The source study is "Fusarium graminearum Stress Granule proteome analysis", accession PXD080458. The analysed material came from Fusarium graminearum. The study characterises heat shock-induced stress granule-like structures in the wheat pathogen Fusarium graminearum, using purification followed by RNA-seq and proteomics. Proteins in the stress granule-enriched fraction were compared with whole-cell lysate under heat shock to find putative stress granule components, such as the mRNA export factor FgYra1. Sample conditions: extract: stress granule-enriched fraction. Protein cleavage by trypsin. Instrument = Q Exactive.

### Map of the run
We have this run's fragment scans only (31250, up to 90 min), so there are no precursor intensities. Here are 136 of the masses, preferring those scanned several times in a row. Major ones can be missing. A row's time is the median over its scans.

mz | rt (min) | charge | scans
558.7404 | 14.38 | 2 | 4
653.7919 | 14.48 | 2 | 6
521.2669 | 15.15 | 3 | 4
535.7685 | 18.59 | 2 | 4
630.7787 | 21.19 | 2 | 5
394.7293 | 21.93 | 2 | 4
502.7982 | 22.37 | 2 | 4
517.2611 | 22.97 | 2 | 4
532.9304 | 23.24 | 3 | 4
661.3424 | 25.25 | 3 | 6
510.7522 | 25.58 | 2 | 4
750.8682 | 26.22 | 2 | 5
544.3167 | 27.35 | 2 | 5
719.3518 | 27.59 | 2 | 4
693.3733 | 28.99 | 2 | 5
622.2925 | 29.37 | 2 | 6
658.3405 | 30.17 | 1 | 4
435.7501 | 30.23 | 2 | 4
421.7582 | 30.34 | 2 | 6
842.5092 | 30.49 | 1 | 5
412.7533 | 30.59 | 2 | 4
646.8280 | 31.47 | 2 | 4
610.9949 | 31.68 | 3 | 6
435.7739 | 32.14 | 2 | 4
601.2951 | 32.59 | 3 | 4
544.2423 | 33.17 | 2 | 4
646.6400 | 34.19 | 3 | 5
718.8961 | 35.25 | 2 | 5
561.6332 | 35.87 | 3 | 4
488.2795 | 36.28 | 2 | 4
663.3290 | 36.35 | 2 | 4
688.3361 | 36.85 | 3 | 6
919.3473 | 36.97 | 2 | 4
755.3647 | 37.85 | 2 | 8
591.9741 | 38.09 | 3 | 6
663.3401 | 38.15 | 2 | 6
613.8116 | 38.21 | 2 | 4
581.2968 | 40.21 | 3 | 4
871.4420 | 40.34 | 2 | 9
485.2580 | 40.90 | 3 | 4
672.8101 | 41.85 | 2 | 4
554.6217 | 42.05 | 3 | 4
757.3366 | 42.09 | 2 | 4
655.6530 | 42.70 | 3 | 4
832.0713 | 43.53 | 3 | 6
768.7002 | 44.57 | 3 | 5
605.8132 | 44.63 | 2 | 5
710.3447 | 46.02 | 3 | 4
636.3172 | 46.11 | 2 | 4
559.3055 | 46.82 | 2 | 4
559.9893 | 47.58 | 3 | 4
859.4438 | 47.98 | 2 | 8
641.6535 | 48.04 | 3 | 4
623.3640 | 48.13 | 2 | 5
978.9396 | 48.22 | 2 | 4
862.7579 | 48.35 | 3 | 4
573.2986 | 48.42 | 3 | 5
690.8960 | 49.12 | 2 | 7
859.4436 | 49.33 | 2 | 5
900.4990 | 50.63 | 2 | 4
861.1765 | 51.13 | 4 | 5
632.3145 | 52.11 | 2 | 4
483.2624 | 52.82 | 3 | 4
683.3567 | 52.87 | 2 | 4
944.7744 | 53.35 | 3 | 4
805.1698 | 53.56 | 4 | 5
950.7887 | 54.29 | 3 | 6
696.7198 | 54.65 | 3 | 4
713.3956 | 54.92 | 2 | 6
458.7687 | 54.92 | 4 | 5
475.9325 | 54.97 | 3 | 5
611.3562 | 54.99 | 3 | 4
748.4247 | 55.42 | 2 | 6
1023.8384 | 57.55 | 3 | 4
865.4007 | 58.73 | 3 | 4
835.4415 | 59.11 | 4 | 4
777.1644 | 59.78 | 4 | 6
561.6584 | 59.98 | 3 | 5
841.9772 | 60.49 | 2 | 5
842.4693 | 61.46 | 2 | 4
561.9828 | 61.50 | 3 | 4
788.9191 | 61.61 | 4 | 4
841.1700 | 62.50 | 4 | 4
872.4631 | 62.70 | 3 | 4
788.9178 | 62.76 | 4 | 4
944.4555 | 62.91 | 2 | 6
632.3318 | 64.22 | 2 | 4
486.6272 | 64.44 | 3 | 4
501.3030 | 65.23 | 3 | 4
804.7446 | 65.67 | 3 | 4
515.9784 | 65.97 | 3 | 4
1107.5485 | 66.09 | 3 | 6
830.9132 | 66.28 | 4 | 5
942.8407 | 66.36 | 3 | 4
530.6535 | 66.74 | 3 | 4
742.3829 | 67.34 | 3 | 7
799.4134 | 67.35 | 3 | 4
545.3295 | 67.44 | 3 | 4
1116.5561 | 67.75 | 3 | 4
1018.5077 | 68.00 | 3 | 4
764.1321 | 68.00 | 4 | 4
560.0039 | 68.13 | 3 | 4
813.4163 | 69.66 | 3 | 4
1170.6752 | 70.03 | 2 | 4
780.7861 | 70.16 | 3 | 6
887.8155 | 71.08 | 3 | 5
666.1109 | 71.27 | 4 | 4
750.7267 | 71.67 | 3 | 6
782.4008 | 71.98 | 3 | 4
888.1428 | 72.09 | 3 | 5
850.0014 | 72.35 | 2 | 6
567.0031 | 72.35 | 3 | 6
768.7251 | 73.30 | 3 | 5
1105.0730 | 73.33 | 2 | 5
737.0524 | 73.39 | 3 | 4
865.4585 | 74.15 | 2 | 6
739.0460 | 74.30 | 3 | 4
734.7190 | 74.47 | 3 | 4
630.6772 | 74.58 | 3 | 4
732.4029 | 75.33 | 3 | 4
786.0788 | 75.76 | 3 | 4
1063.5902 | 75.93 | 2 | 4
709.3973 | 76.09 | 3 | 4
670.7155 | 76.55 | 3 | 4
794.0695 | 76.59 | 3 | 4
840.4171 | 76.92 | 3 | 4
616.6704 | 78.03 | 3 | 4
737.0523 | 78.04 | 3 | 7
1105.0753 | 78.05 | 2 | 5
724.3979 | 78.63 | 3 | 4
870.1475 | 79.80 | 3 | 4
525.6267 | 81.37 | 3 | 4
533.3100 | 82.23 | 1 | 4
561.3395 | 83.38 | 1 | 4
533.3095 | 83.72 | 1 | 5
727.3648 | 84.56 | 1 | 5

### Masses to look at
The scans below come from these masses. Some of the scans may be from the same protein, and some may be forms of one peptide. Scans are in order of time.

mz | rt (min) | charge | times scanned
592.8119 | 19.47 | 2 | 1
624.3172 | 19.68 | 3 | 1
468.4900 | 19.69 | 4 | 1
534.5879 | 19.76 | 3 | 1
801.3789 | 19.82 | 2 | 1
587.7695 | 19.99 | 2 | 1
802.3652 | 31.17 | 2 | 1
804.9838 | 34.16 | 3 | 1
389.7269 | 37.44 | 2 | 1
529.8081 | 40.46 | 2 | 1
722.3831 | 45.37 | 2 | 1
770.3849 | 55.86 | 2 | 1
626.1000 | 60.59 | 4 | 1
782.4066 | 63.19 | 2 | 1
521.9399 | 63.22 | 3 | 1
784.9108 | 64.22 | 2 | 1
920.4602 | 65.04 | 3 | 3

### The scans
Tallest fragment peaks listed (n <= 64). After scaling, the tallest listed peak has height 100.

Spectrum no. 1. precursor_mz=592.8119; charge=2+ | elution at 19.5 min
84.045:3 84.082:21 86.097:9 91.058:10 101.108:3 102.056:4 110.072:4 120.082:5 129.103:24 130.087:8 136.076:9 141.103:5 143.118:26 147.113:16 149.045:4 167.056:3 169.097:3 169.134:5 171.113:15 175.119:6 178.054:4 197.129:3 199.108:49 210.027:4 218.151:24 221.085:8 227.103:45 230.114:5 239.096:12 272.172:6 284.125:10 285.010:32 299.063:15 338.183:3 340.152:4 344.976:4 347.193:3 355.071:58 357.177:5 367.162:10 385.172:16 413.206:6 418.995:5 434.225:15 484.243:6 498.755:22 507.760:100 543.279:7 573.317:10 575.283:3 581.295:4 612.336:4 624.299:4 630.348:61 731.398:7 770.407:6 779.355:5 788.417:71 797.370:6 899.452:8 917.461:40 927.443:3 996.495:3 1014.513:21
Sequence: VAPEGTPVSEAK [firm]
Protein: Tetratricopeptide repeat protein 1 (FUG_LOCUS245041, A0A2H3G2J9, Gibberella zeae)
Explained peaks: 147.113 y_1; 218.151 y_2; 347.193 y_3; 434.225 y_4; 630.348 y_6; 731.398 y_7; 788.417 y_8; 917.461 y_9; 1014.513 y_10; 507.760 y_10++; 543.279 y_11++; 171.113 b_2; 129.103 y_1-H2O; 130.087 y_1-NH3; 612.336 y_6-H2O; 770.407 y_8-H2O; 899.452 y_9-H2O; 996.495 y_10-H2O; 498.755 y_10-H2O++; 143.118 a_2; 141.103 AP-CO internal; 169.097 AP internal; 169.134 PV-CO internal; 197.129 PV internal; 199.108 TP internal; 227.103 PE internal; 284.125 PEG internal; 385.172 PEGT internal; 413.206 PVSE internal; 484.243 PVSEA internal; 581.295 PEGTPV internal; 84.045 immonium E-H2O; 84.082 immonium K-NH3; 101.108 immonium K; 102.056 immonium E

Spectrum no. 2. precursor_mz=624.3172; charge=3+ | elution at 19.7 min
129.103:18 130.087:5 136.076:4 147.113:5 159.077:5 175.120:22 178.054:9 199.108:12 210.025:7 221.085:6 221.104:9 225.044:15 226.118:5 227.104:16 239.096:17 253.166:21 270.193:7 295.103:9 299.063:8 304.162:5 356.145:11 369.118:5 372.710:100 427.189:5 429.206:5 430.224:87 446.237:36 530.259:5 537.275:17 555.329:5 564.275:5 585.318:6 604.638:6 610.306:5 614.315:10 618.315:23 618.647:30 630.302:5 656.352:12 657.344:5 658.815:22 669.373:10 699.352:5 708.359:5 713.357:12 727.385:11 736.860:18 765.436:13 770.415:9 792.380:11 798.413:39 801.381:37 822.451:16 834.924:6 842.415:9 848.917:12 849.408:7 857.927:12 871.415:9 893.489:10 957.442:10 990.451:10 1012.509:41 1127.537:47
Sequence: IREGVGGEVDDAARPSSR [firm]
Protein: Survival protein SurE-like phosphatase/nucleotidase domain-containing protein (FUG_LOCUS187968, A0A4E9E782, Gibberella zeae)
Explained peaks: 175.120 y_1; 446.237 y_4; 372.710 y_7++; 430.224 y_8++; 537.275 y_10++; 630.302 y_12++; 658.815 y_13++; 736.860 y_15++; 801.381 y_16++; 270.193 b_2; 555.329 b_5; 669.373 b_7; 798.413 b_8; 1012.509 b_10; 1127.537 b_11; 564.275 b_11++; 713.357 b_14++; 848.917 b_17++; 429.206 y_4-NH3; 585.318 y_5-NH3; 656.352 y_6-NH3; 727.385 y_7-NH3; 842.415 y_8-NH3; 957.442 y_9-NH3; 792.380 y_16-H2O++; 253.166 b_2-NH3; 770.415 a_8; 618.315 prec-H2O+++; 618.647 prec-NH3+++

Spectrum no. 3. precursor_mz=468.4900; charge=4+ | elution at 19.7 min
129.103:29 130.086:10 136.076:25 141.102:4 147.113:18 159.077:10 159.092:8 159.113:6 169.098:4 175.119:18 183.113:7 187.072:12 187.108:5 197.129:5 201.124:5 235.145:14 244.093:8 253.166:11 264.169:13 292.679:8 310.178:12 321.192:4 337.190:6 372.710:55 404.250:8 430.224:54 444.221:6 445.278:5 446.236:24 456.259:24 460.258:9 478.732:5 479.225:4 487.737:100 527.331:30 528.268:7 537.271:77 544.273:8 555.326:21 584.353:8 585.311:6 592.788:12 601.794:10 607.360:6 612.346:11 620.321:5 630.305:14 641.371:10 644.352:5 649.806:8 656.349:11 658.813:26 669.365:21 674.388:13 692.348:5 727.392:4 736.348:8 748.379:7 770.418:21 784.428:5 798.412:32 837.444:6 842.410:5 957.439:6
Same neutral mass as scan 2, in a different charge state and at about the same time. Recurring here: scan 2's b_8, y_1, y_4, y_7++, y_8++, y_10++, y_12++ and y_13++.
Sequence: IREGVGGEVDDAARPSSR [firm]
Protein: Survival protein SurE-like phosphatase/nucleotidase domain-containing protein (FUG_LOCUS187968, A0A4E9E782, Gibberella zeae)
Explained peaks: 175.119 y_1; 446.236 y_4; 337.190 y_6++; 372.710 y_7++; 430.224 y_8++; 487.737 y_9++; 537.271 y_10++; 601.794 y_11++; 630.305 y_12++; 658.813 y_13++; 456.259 b_4; 555.326 b_5; 612.346 b_6; 669.365 b_7; 798.412 b_8; 585.311 y_5-NH3; 656.349 y_6-NH3; 727.392 y_7-NH3; 842.410 y_8-NH3; 957.439 y_9-NH3; 478.732 y_9-H2O++; 479.225 y_9-NH3++; 528.268 y_10-H2O++; 592.788 y_11-H2O++; 649.806 y_13-H2O++; 253.166 b_2-NH3; 527.331 a_5; 584.353 a_6; 641.371 a_7; 770.418 a_8; 159.077 EG-CO internal; 187.072 EG internal; 244.093 GGE internal

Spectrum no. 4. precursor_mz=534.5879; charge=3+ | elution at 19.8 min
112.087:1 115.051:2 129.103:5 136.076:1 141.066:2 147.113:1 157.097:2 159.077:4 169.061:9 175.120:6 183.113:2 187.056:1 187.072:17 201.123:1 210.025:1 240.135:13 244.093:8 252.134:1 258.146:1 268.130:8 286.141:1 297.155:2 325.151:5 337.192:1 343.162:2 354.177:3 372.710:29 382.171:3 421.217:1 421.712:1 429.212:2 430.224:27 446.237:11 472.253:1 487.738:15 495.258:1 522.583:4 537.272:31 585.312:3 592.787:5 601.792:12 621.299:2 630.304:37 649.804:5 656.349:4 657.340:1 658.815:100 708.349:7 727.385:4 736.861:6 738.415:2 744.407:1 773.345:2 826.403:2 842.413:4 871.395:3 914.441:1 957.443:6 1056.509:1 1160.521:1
Against scan 2, the neutral mass is about 269.19 Da lighter. Shared peaks include that scan's y_1, y_4, y_7++, y_8++, y_10++, y_12++, y_13++ and y_15++. Moved by the same mass: that scan's b_5 to 286.141 (b_3 here).
Sequence: EGVGGEVDDAARPSSR [firm]
Protein: Survival protein SurE-like phosphatase/nucleotidase domain-containing protein (FUG_LOCUS187968, A0A4E9E782, Gibberella zeae)
Explained peaks: 175.120 y_1; 446.237 y_4; 337.192 y_6++; 744.407 y_7; 372.710 y_7++; 430.224 y_8++; 487.738 y_9++; 537.272 y_10++; 601.792 y_11++; 630.304 y_12++; 658.815 y_13++; 708.349 y_14++; 736.861 y_15++; 187.072 b_2; 286.141 b_3; 343.162 b_4; 429.212 y_4-NH3; 585.312 y_5-NH3; 656.349 y_6-NH3; 727.385 y_7-NH3; 842.413 y_8-NH3; 421.217 y_8-H2O++; 421.712 y_8-NH3++; 957.443 y_9-NH3; 1056.509 y_10-NH3; 592.787 y_11-H2O++; 621.299 y_12-H2O++; 649.804 y_13-H2O++; 169.061 b_2-H2O; 268.130 b_3-H2O; 325.151 b_4-H2O; 382.171 b_5-H2O; 159.077 a_2; 258.146 a_3; 115.051 GG internal; 129.103 GV-CO internal; 157.097 GV internal; 244.093 GGE internal; 112.087 immonium R-NH3

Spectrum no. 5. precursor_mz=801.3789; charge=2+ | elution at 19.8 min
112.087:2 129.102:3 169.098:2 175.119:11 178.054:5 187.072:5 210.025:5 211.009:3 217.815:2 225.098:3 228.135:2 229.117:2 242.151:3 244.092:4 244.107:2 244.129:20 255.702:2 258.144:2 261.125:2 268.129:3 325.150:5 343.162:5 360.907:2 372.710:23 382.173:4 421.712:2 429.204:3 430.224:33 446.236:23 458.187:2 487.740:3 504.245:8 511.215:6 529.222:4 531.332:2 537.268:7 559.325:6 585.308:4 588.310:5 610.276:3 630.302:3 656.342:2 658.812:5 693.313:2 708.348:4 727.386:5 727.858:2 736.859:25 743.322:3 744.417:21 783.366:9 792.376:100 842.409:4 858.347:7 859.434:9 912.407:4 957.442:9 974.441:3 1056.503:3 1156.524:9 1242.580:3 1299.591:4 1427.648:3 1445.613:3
The same neutral mass as scan 4, in a different charge state and at about the same time. Recurring here: scan 4's y_7, y_8++, y_9++, y_10++, y_12++, y_13++, y_14++ and y_15++.
Sequence: EGVGGEVDDAARPSSR [firm]
Protein: Survival protein SurE-like phosphatase/nucleotidase domain-containing protein (FUG_LOCUS187968, A0A4E9E782, Gibberella zeae)
Explained peaks: 175.119 y_1; 446.236 y_4; 744.417 y_7; 859.434 y_8; 430.224 y_8++; 487.740 y_9++; 537.268 y_10++; 630.302 y_12++; 658.812 y_13++; 708.348 y_14++; 736.859 y_15++; 187.072 b_2; 343.162 b_4; 529.222 b_6; 743.322 b_8; 858.347 b_9; 1156.524 b_12; 1427.648 b_15; 429.204 y_4-NH3; 585.308 y_5-NH3; 656.342 y_6-NH3; 727.386 y_7-NH3; 842.409 y_8-NH3; 421.712 y_8-NH3++; 957.442 y_9-NH3; 1056.503 y_10-NH3; 1242.580 y_12-NH3; 1299.591 y_13-NH3; 727.858 y_15-H2O++; 268.129 b_3-H2O; 325.150 b_4-H2O; 382.173 b_5-H2O; 511.215 b_6-H2O; 610.276 b_7-H2O; 258.144 a_3; 792.376 prec-H2O++; 229.117 EV internal; 244.092 GGE internal; 112.087 immonium R-NH3

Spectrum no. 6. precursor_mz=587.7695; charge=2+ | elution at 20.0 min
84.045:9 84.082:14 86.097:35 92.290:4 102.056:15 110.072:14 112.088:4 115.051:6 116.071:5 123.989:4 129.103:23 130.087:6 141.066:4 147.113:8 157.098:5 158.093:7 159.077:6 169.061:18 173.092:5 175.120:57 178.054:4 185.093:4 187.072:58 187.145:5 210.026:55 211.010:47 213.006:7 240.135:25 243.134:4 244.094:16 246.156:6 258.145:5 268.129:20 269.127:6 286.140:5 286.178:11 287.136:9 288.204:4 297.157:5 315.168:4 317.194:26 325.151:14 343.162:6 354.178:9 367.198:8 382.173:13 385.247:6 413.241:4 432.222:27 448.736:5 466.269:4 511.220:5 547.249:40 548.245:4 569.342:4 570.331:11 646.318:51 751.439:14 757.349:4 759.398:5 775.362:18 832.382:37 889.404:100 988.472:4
Relative to scan 4, the neutral mass is about 427.22 Da lighter. Shared peaks include that scan's b_2, b_3, b_4 and y_1. Shifted by that mass: scan 4's y_7 to 317.194 (y_3 here).
Sequence: EGVGGEVDDAAR [firm]
Protein: Survival protein SurE-like phosphatase/nucleotidase domain-containing protein (FUG_LOCUS187968, A0A4E9E782, Gibberella zeae)
Explained peaks: 175.120 y_1; 246.156 y_2; 317.194 y_3; 432.222 y_4; 547.249 y_5; 646.318 y_6; 775.362 y_7; 832.382 y_8; 889.404 y_9; 988.472 y_10; 187.072 b_2; 286.140 b_3; 343.162 b_4; 158.093 y_1-NH3; 757.349 y_7-H2O; 169.061 b_2-H2O; 268.129 b_3-H2O; 325.151 b_4-H2O; 382.173 b_5-H2O; 511.220 b_6-H2O; 102.056 a_1; 159.077 a_2; 258.145 a_3; 315.168 a_4; 115.051 GG internal; 129.103 GV-CO internal; 157.098 GV internal; 244.094 GGE internal; 84.045 immonium E-H2O; 112.088 immonium R-NH3

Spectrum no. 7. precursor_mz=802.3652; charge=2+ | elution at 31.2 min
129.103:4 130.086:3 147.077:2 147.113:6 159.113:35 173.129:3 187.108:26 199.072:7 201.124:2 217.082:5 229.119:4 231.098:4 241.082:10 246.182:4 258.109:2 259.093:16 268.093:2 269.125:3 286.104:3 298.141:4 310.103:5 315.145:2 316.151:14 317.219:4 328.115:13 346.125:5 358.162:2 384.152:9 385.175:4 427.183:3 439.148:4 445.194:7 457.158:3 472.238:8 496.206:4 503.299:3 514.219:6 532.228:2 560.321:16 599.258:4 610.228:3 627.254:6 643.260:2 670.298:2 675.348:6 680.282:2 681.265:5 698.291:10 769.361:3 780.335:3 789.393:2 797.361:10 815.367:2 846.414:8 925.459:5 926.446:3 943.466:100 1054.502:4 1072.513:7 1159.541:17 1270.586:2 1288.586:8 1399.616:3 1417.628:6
Sequence: SVEESEPGNDGWAVK [firm]
Protein: Survival protein SurE-like phosphatase/nucleotidase domain-containing protein (FUG_LOCUS187968, A0A4E9E782, Gibberella zeae)
Explained peaks: 147.113 y_1; 246.182 y_2; 317.219 y_3; 503.299 y_4; 560.321 y_5; 675.348 y_6; 789.393 y_7; 846.414 y_8; 943.466 y_9; 472.238 y_9++; 1072.513 y_10; 1159.541 y_11; 1288.586 y_12; 1417.628 y_13; 187.108 b_2; 316.151 b_3; 445.194 b_4; 532.228 b_5; 129.103 y_1-H2O; 130.086 y_1-NH3; 925.459 y_9-H2O; 926.446 y_9-NH3; 1054.502 y_10-H2O; 1399.616 y_13-H2O; 298.141 b_3-H2O; 427.183 b_4-H2O; 514.219 b_5-H2O; 643.260 b_6-H2O; 159.113 a_2; 199.072 ES-H2O internal; 201.124 VE-CO internal; 217.082 ES internal; 229.119 VE internal; 231.098 EE-CO internal; 241.082 EE-H2O internal; 259.093 EE internal; 269.125 PGN internal; 315.145 GWA internal; 328.115 EES-H2O internal; 346.125 EES internal; 358.162 VEE internal; 384.152 PGND internal; 627.254 PGNDGW internal

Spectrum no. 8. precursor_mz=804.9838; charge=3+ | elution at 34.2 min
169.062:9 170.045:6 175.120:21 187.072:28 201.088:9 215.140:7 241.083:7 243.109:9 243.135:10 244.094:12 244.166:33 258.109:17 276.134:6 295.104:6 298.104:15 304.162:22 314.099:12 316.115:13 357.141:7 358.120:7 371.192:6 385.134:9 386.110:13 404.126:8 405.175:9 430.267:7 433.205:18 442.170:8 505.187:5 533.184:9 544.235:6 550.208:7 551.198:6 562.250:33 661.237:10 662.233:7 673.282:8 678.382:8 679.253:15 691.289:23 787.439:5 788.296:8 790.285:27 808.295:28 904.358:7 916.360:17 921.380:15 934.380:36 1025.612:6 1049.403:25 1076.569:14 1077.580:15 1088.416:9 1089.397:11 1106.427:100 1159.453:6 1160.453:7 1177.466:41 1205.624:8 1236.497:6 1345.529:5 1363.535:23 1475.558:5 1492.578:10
Sequence: EGGC[Carbamidomethyl]FQEIEGEAGDENEEEER [firm]
Protein: Survival protein SurE-like phosphatase/nucleotidase domain-containing protein (FUG_LOCUS187968, A0A4E9E782, Gibberella zeae)
Explained peaks: 175.120 y_1; 304.162 y_2; 433.205 y_3; 562.250 y_4; 691.289 y_5; 934.380 y_7; 1049.403 y_8; 1106.427 y_9; 1177.466 y_10; 1363.535 y_12; 1492.578 y_13; 187.072 b_2; 244.094 b_3; 404.126 b_4; 551.198 b_5; 679.253 b_6; 808.295 b_7; 921.380 b_8; 1236.497 b_11; 544.235 y_4-H2O; 673.282 y_5-H2O; 916.360 y_7-H2O; 1088.416 y_9-H2O; 1089.397 y_9-NH3; 1159.453 y_10-H2O; 1345.529 y_12-H2O; 1475.558 y_13-NH3; 169.062 b_2-H2O; 533.184 b_5-H2O; 661.237 b_6-H2O; 662.233 b_6-NH3; 790.285 b_7-H2O; 904.358 b_8-NH3; 201.088 EA internal; 215.140 EI-CO internal; 243.135 EI internal; 258.109 QE internal; 276.134 FQ internal; 298.104 EGE-H2O internal; 316.115 EGE internal; 371.192 QEI internal; 405.175 FQE internal; 1160.453 y_10-H2O M+1

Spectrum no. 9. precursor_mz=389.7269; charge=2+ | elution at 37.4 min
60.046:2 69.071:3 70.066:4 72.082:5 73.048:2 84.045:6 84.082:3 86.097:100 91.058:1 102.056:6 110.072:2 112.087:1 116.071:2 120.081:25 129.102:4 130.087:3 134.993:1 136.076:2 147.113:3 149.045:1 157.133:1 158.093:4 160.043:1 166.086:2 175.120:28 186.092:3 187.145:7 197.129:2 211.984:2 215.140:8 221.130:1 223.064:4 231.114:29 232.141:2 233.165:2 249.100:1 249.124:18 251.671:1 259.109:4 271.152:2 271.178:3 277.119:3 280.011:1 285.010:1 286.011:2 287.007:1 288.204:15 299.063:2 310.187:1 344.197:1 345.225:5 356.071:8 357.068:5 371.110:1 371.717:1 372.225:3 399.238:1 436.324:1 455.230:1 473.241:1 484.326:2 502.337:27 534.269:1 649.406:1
Sequence: no reliable match

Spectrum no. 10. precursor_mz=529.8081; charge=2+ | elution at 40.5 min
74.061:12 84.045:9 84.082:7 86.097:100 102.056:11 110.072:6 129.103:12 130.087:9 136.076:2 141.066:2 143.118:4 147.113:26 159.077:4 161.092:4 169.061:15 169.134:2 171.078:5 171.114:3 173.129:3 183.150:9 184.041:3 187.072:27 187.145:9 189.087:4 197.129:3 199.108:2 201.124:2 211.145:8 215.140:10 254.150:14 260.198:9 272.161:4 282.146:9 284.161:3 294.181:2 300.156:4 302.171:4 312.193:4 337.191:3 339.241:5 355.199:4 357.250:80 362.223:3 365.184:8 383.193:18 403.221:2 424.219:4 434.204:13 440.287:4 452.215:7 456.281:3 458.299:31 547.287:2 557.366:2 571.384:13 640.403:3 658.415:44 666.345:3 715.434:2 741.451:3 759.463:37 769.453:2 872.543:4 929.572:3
Sequence: EGLTSITPLK [firm]
Protein: Survival protein SurE-like phosphatase/nucleotidase domain-containing protein (FUG_LOCUS187968, A0A4E9E782, Gibberella zeae)
Explained peaks: 147.113 y_1; 260.198 y_2; 357.250 y_3; 458.299 y_4; 571.384 y_5; 658.415 y_6; 759.463 y_7; 872.543 y_8; 929.572 y_9; 187.072 b_2; 300.156 b_3; 129.103 y_1-H2O; 130.087 y_1-NH3; 339.241 y_3-H2O; 440.287 y_4-H2O; 640.403 y_6-H2O; 741.451 y_7-H2O; 456.281 y_9-H2O++; 169.061 b_2-H2O; 282.146 b_3-H2O; 383.193 b_4-H2O; 102.056 a_1; 159.077 a_2; 272.161 a_3; 143.118 GL-CO internal; 161.092 TS-CO internal; 171.078 TS-H2O internal; 171.114 GL internal; 173.129 SI-CO internal; 183.150 PL-CO internal; 187.145 LT-CO internal; 189.087 TS internal; 197.129 LT-H2O internal; 199.108 TP internal; 201.124 SI internal; 211.145 PL internal; 215.140 LT internal; 284.161 LTS-H2O internal; 294.181 ITP-H2O internal; 302.171 LTS internal; 312.193 ITP internal; 403.221 TSIT internal; 74.061 immonium T; 84.045 immonium E-H2O; 84.082 immonium K-NH3; 86.097 immonium L/I

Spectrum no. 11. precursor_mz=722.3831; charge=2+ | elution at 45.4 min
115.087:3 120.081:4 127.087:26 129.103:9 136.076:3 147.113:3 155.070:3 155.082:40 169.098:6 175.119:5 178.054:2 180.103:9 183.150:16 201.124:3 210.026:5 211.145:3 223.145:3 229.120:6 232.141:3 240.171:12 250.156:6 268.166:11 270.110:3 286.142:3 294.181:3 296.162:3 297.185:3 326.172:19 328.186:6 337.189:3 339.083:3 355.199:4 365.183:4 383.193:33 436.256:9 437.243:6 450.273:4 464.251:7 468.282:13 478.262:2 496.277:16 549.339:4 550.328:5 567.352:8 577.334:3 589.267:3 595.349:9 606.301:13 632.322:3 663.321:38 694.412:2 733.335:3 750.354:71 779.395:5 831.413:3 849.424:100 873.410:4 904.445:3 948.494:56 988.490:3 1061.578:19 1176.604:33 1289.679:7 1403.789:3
Sequence: GPIDLVVSGPNYGR [firm]
Protein: Survival protein SurE-like phosphatase/nucleotidase domain-containing protein (FUG_LOCUS187968, A0A4E9E782, Gibberella zeae)
Explained peaks: 175.119 y_1; 232.141 y_2; 606.301 y_5; 663.321 y_6; 750.354 y_7; 849.424 y_8; 948.494 y_9; 1061.578 y_10; 1176.604 y_11; 1289.679 y_12; 155.082 b_2; 268.166 b_3; 383.193 b_4; 496.277 b_5; 595.349 b_6; 694.412 b_7; 733.335 y_7-NH3; 831.413 y_8-H2O; 250.156 b_3-H2O; 365.183 b_4-H2O; 478.262 b_5-H2O; 577.334 b_6-H2O; 127.087 a_2; 240.171 a_3; 355.199 a_4; 468.282 a_5; 567.352 a_6; 183.150 PI-CO internal; 201.124 ID-CO internal; 211.145 PI internal; 229.120 ID internal; 326.172 PID internal; 328.186 DLV internal; 136.076 immonium Y

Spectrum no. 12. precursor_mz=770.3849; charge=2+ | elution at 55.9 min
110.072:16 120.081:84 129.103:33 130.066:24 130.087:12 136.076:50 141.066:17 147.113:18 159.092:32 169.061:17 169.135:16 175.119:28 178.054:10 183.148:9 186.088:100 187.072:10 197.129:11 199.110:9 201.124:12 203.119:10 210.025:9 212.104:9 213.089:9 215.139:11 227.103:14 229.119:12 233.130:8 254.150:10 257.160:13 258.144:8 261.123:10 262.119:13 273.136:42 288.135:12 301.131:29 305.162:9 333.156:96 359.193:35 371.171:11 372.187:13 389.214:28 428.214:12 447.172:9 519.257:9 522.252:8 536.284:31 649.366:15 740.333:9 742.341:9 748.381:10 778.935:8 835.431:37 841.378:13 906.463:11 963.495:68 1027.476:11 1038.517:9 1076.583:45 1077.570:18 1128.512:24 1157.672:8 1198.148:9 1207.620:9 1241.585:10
Sequence: ANFMLGAGELFNQK [firm]
Protein: Survival protein SurE-like phosphatase/nucleotidase domain-containing protein (FUG_LOCUS187968, A0A4E9E782, Gibberella zeae)
Explained peaks: 147.113 y_1; 389.214 y_3; 536.284 y_4; 649.366 y_5; 835.431 y_7; 906.463 y_8; 963.495 y_9; 1076.583 y_10; 1207.620 y_11; 186.088 b_2; 333.156 b_3; 129.103 y_1-H2O; 130.087 y_1-NH3; 257.160 y_2-H2O; 258.144 y_2-NH3; 372.187 y_3-NH3; 519.257 y_4-NH3; 169.061 b_2-NH3; 447.172 b_4-NH3; 305.162 a_3; 187.072 GE internal; 262.119 NF internal; 120.081 immonium F

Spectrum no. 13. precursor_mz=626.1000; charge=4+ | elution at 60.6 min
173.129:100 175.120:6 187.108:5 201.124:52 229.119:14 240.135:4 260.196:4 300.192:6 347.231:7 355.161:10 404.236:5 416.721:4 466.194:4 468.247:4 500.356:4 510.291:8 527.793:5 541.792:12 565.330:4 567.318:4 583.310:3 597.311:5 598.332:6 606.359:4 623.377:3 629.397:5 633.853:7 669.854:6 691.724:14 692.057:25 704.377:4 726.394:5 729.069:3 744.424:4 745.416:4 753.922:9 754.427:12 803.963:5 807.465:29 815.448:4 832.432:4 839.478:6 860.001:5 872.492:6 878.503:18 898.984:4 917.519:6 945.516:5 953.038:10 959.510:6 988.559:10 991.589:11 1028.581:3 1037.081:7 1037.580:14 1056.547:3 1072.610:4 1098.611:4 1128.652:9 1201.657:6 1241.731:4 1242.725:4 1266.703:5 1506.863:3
Sequence: SIVEPAADLVHQLHLAPSIYSLK [firm]
Protein: Uncharacterized protein (FUG_LOCUS55283, A0A4E9E4I1, Gibberella zeae)
Explained peaks: 260.196 y_2; 347.231 y_3; 510.291 y_4; 623.377 y_5; 807.465 y_7; 404.236 y_7++; 878.503 y_8; 991.589 y_9; 1128.652 y_10; 1241.731 y_11; 1506.863 y_13; 753.922 y_13++; 860.001 y_15++; 917.519 y_16++; 953.038 y_17++; 988.559 y_18++; 1037.081 y_19++; 691.724 y_19+++; 201.124 b_2; 300.192 b_3; 606.359 y_5-NH3; 745.416 y_13-NH3++; 1028.581 y_19-NH3++; 173.129 a_2; 229.119 VE internal; 240.135 PAA internal; 355.161 PAAD internal; 468.247 PAADL internal; 567.318 PAADLV internal; 692.057 y_19+++ M+1; 754.427 y_13++ M+1; 1037.580 y_19++ M+1; 1242.725 y_11 M+1

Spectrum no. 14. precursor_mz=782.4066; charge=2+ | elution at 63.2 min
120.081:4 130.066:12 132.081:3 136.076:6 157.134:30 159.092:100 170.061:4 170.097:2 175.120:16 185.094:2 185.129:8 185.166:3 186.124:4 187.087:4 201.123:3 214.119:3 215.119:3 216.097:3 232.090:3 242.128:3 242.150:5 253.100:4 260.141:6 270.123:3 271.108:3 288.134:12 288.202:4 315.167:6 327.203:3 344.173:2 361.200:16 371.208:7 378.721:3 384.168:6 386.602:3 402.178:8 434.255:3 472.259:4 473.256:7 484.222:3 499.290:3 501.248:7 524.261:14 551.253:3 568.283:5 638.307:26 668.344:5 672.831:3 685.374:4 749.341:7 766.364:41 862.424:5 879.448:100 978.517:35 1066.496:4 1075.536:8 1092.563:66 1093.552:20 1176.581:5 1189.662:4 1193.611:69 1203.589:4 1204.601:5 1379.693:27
Sequence: AIWTNVLQNYWR [firm]
Protein: Survival protein SurE-like phosphatase/nucleotidase domain-containing protein (FUG_LOCUS187968, A0A4E9E782, Gibberella zeae)
Explained peaks: 175.120 y_1; 361.200 y_2; 524.261 y_3; 638.307 y_4; 766.364 y_5; 879.448 y_6; 978.517 y_7; 1092.563 y_8; 1193.611 y_9; 1379.693 y_10; 185.129 b_2; 371.208 b_3; 472.259 b_4; 685.374 b_6; 344.173 y_2-NH3; 749.341 y_5-NH3; 862.424 y_6-NH3; 1075.536 y_8-NH3; 1176.581 y_9-NH3; 568.283 b_5-H2O; 668.344 b_6-NH3; 157.134 a_2; 186.124 NV-CO internal; 214.119 NV internal; 216.097 TN internal; 242.150 LQ internal; 260.141 WT-CO internal; 270.123 WT-H2O internal; 288.134 WT internal; 315.167 TNV internal; 327.203 NVL internal; 384.168 WTN-H2O internal; 402.178 WTN internal; 501.248 WTNV internal; 136.076 immonium Y; 159.092 immonium W

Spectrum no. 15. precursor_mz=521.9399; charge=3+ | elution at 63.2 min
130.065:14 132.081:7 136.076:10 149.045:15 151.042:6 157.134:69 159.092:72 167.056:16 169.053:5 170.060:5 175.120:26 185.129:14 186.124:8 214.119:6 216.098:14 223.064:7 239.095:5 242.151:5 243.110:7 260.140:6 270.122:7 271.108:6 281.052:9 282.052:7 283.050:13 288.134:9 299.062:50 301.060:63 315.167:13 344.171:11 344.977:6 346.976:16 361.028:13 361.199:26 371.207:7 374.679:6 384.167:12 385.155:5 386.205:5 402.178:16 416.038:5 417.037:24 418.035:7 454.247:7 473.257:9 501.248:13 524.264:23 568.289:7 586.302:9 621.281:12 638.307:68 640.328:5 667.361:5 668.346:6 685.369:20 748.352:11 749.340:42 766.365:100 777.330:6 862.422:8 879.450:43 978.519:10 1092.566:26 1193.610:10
Same neutral mass as scan 14, in a different charge state and at about the same time. Shared peaks include that scan's y_2, y_3, y_4, y_5, y_6, y_7, y_8 and y_9.
Sequence: AIWTNVLQNYWR [firm]
Protein: Survival protein SurE-like phosphatase/nucleotidase domain-containing protein (FUG_LOCUS187968, A0A4E9E782, Gibberella zeae)
Explained peaks: 175.120 y_1; 361.199 y_2; 524.264 y_3; 638.307 y_4; 766.365 y_5; 879.450 y_6; 978.519 y_7; 1092.566 y_8; 1193.610 y_9; 185.129 b_2; 371.207 b_3; 586.302 b_5; 685.369 b_6; 344.171 y_2-NH3; 621.281 y_4-NH3; 749.340 y_5-NH3; 862.422 y_6-NH3; 454.247 b_4-H2O; 568.289 b_5-H2O; 667.361 b_6-H2O; 668.346 b_6-NH3; 157.134 a_2; 186.124 NV-CO internal; 214.119 NV internal; 216.098 TN internal; 242.151 LQ internal; 243.110 QN internal; 260.140 WT-CO internal; 270.122 WT-H2O internal; 288.134 WT internal; 315.167 TNV internal; 384.167 WTN-H2O internal; 402.178 WTN internal; 501.248 WTNV internal; 136.076 immonium Y; 159.092 immonium W

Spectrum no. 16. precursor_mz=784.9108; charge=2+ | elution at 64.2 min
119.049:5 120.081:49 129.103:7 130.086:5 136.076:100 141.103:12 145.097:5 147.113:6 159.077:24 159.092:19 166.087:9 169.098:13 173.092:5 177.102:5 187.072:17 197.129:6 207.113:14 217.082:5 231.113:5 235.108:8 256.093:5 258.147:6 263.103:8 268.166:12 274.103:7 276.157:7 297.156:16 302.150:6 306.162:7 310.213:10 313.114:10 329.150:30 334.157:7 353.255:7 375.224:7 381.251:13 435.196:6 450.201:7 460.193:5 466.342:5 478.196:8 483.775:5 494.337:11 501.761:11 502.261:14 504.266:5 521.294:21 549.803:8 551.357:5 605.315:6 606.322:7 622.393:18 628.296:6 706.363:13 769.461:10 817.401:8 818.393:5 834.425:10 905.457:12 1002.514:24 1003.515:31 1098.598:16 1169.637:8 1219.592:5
Sequence: unassigned
Seems to contain ions of: DASGFWFTAFDTPAQTTEVEK, charge 3, m/z 783.36; its peaks: 147.113 y_1; 187.072 b_2; 274.103 b_3; 276.157 y_2; 375.224 y_3; 478.196 b_5; 504.266 y_4; 605.315 y_5; 706.363 y_6; 834.425 y_7; 905.457 y_8; 1002.514 y_9

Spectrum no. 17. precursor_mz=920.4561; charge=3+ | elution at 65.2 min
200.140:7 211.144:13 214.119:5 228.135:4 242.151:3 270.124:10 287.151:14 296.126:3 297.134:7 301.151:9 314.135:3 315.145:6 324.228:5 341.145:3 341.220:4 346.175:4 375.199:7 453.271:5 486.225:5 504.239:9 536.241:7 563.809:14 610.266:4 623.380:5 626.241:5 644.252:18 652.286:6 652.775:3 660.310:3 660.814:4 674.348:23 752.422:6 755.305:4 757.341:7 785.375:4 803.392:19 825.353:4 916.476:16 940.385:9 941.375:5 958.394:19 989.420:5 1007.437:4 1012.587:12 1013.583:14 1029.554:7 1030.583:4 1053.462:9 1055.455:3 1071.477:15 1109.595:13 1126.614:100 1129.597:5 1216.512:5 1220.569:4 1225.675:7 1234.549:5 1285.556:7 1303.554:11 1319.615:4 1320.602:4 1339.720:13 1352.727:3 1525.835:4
Sequence: QWPTDGSADLYSVNVPLIEGLENNK [firm]
Protein: Survival protein SurE-like phosphatase/nucleotidase domain-containing protein (FUG_LOCUS187968, A0A4E9E782, Gibberella zeae)
Explained peaks: 375.199 y_3; 504.239 y_4; 674.348 y_6; 803.392 y_7; 916.476 y_8; 1029.554 y_9; 1126.614 y_10; 563.809 y_10++; 1225.675 y_11; 1339.720 y_12; 1525.835 y_14; 315.145 b_2; 958.394 b_9; 1071.477 b_10; 1234.549 b_11; 486.225 y_4-H2O; 785.375 y_7-H2O; 1109.595 y_10-NH3; 297.134 b_2-H2O; 610.266 b_5-H2O; 755.305 b_7-NH3; 825.353 b_8-H2O; 940.385 b_9-H2O; 941.375 b_9-NH3; 1053.462 b_10-H2O; 1303.554 b_12-H2O; 287.151 a_2; 211.144 PL internal; 214.119 VN internal; 296.126 PTD-H2O internal; 301.151 SVN internal; 314.135 PTD internal; 324.228 PLI internal; 453.271 PLIE internal; 623.380 PLIEGL internal

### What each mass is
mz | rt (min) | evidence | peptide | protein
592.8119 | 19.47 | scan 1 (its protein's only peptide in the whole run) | VAPEGTPVSEAK | Tetratricopeptide repeat protein 1 (A0A2H3G2J9) (rests on one peptide)
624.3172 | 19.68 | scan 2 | IREGVGGEVDDAARPSSR | Survival protein SurE-like phosphatase/nucleotidase domain-containing protein (A0A4E9E782)
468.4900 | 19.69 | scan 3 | IREGVGGEVDDAARPSSR | Survival protein SurE-like phosphatase/nucleotidase domain-containing protein (A0A4E9E782)
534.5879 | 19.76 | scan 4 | EGVGGEVDDAARPSSR | Survival protein SurE-like phosphatase/nucleotidase domain-containing protein (A0A4E9E782)
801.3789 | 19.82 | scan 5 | EGVGGEVDDAARPSSR | Survival protein SurE-like phosphatase/nucleotidase domain-containing protein (A0A4E9E782)
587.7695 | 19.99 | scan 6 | EGVGGEVDDAAR | Survival protein SurE-like phosphatase/nucleotidase domain-containing protein (A0A4E9E782)
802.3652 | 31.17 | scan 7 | SVEESEPGNDGWAVK | Survival protein SurE-like phosphatase/nucleotidase domain-containing protein (A0A4E9E782)
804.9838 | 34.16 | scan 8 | EGGC[Carbamidomethyl]FQEIEGEAGDENEEEER | Survival protein SurE-like phosphatase/nucleotidase domain-containing protein (A0A4E9E782)
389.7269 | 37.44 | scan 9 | unlabelled | -
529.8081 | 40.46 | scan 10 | EGLTSITPLK | Survival protein SurE-like phosphatase/nucleotidase domain-containing protein (A0A4E9E782)
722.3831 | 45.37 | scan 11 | GPIDLVVSGPNYGR | Survival protein SurE-like phosphatase/nucleotidase domain-containing protein (A0A4E9E782)
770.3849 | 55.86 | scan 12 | ANFMLGAGELFNQK | Survival protein SurE-like phosphatase/nucleotidase domain-containing protein (A0A4E9E782)
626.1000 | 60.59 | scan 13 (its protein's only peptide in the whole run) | SIVEPAADLVHQLHLAPSIYSLK | Uncharacterized protein (A0A4E9E4I1) (rests on one peptide)
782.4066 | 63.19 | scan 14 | AIWTNVLQNYWR | Survival protein SurE-like phosphatase/nucleotidase domain-containing protein (A0A4E9E782)
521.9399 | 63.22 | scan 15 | AIWTNVLQNYWR | Survival protein SurE-like phosphatase/nucleotidase domain-containing protein (A0A4E9E782)
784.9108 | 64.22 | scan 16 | unlabelled | -
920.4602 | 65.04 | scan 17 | QWPTDGSADLYSVNVPLIEGLENNK | Survival protein SurE-like phosphatase/nucleotidase domain-containing protein (A0A4E9E782)

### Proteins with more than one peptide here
- Scans 2, 3, 4, 5, 6, 7, 8, 10, 11, 12, 14, 15 and 17: 10 peptides of Survival protein SurE-like phosphatase/nucleotidase domain-containing protein (FUG_LOCUS187968, A0A4E9E782, Gibberella zeae). These scans cover residues 533-546, 606-681 and 701-739 of its 1179 residues.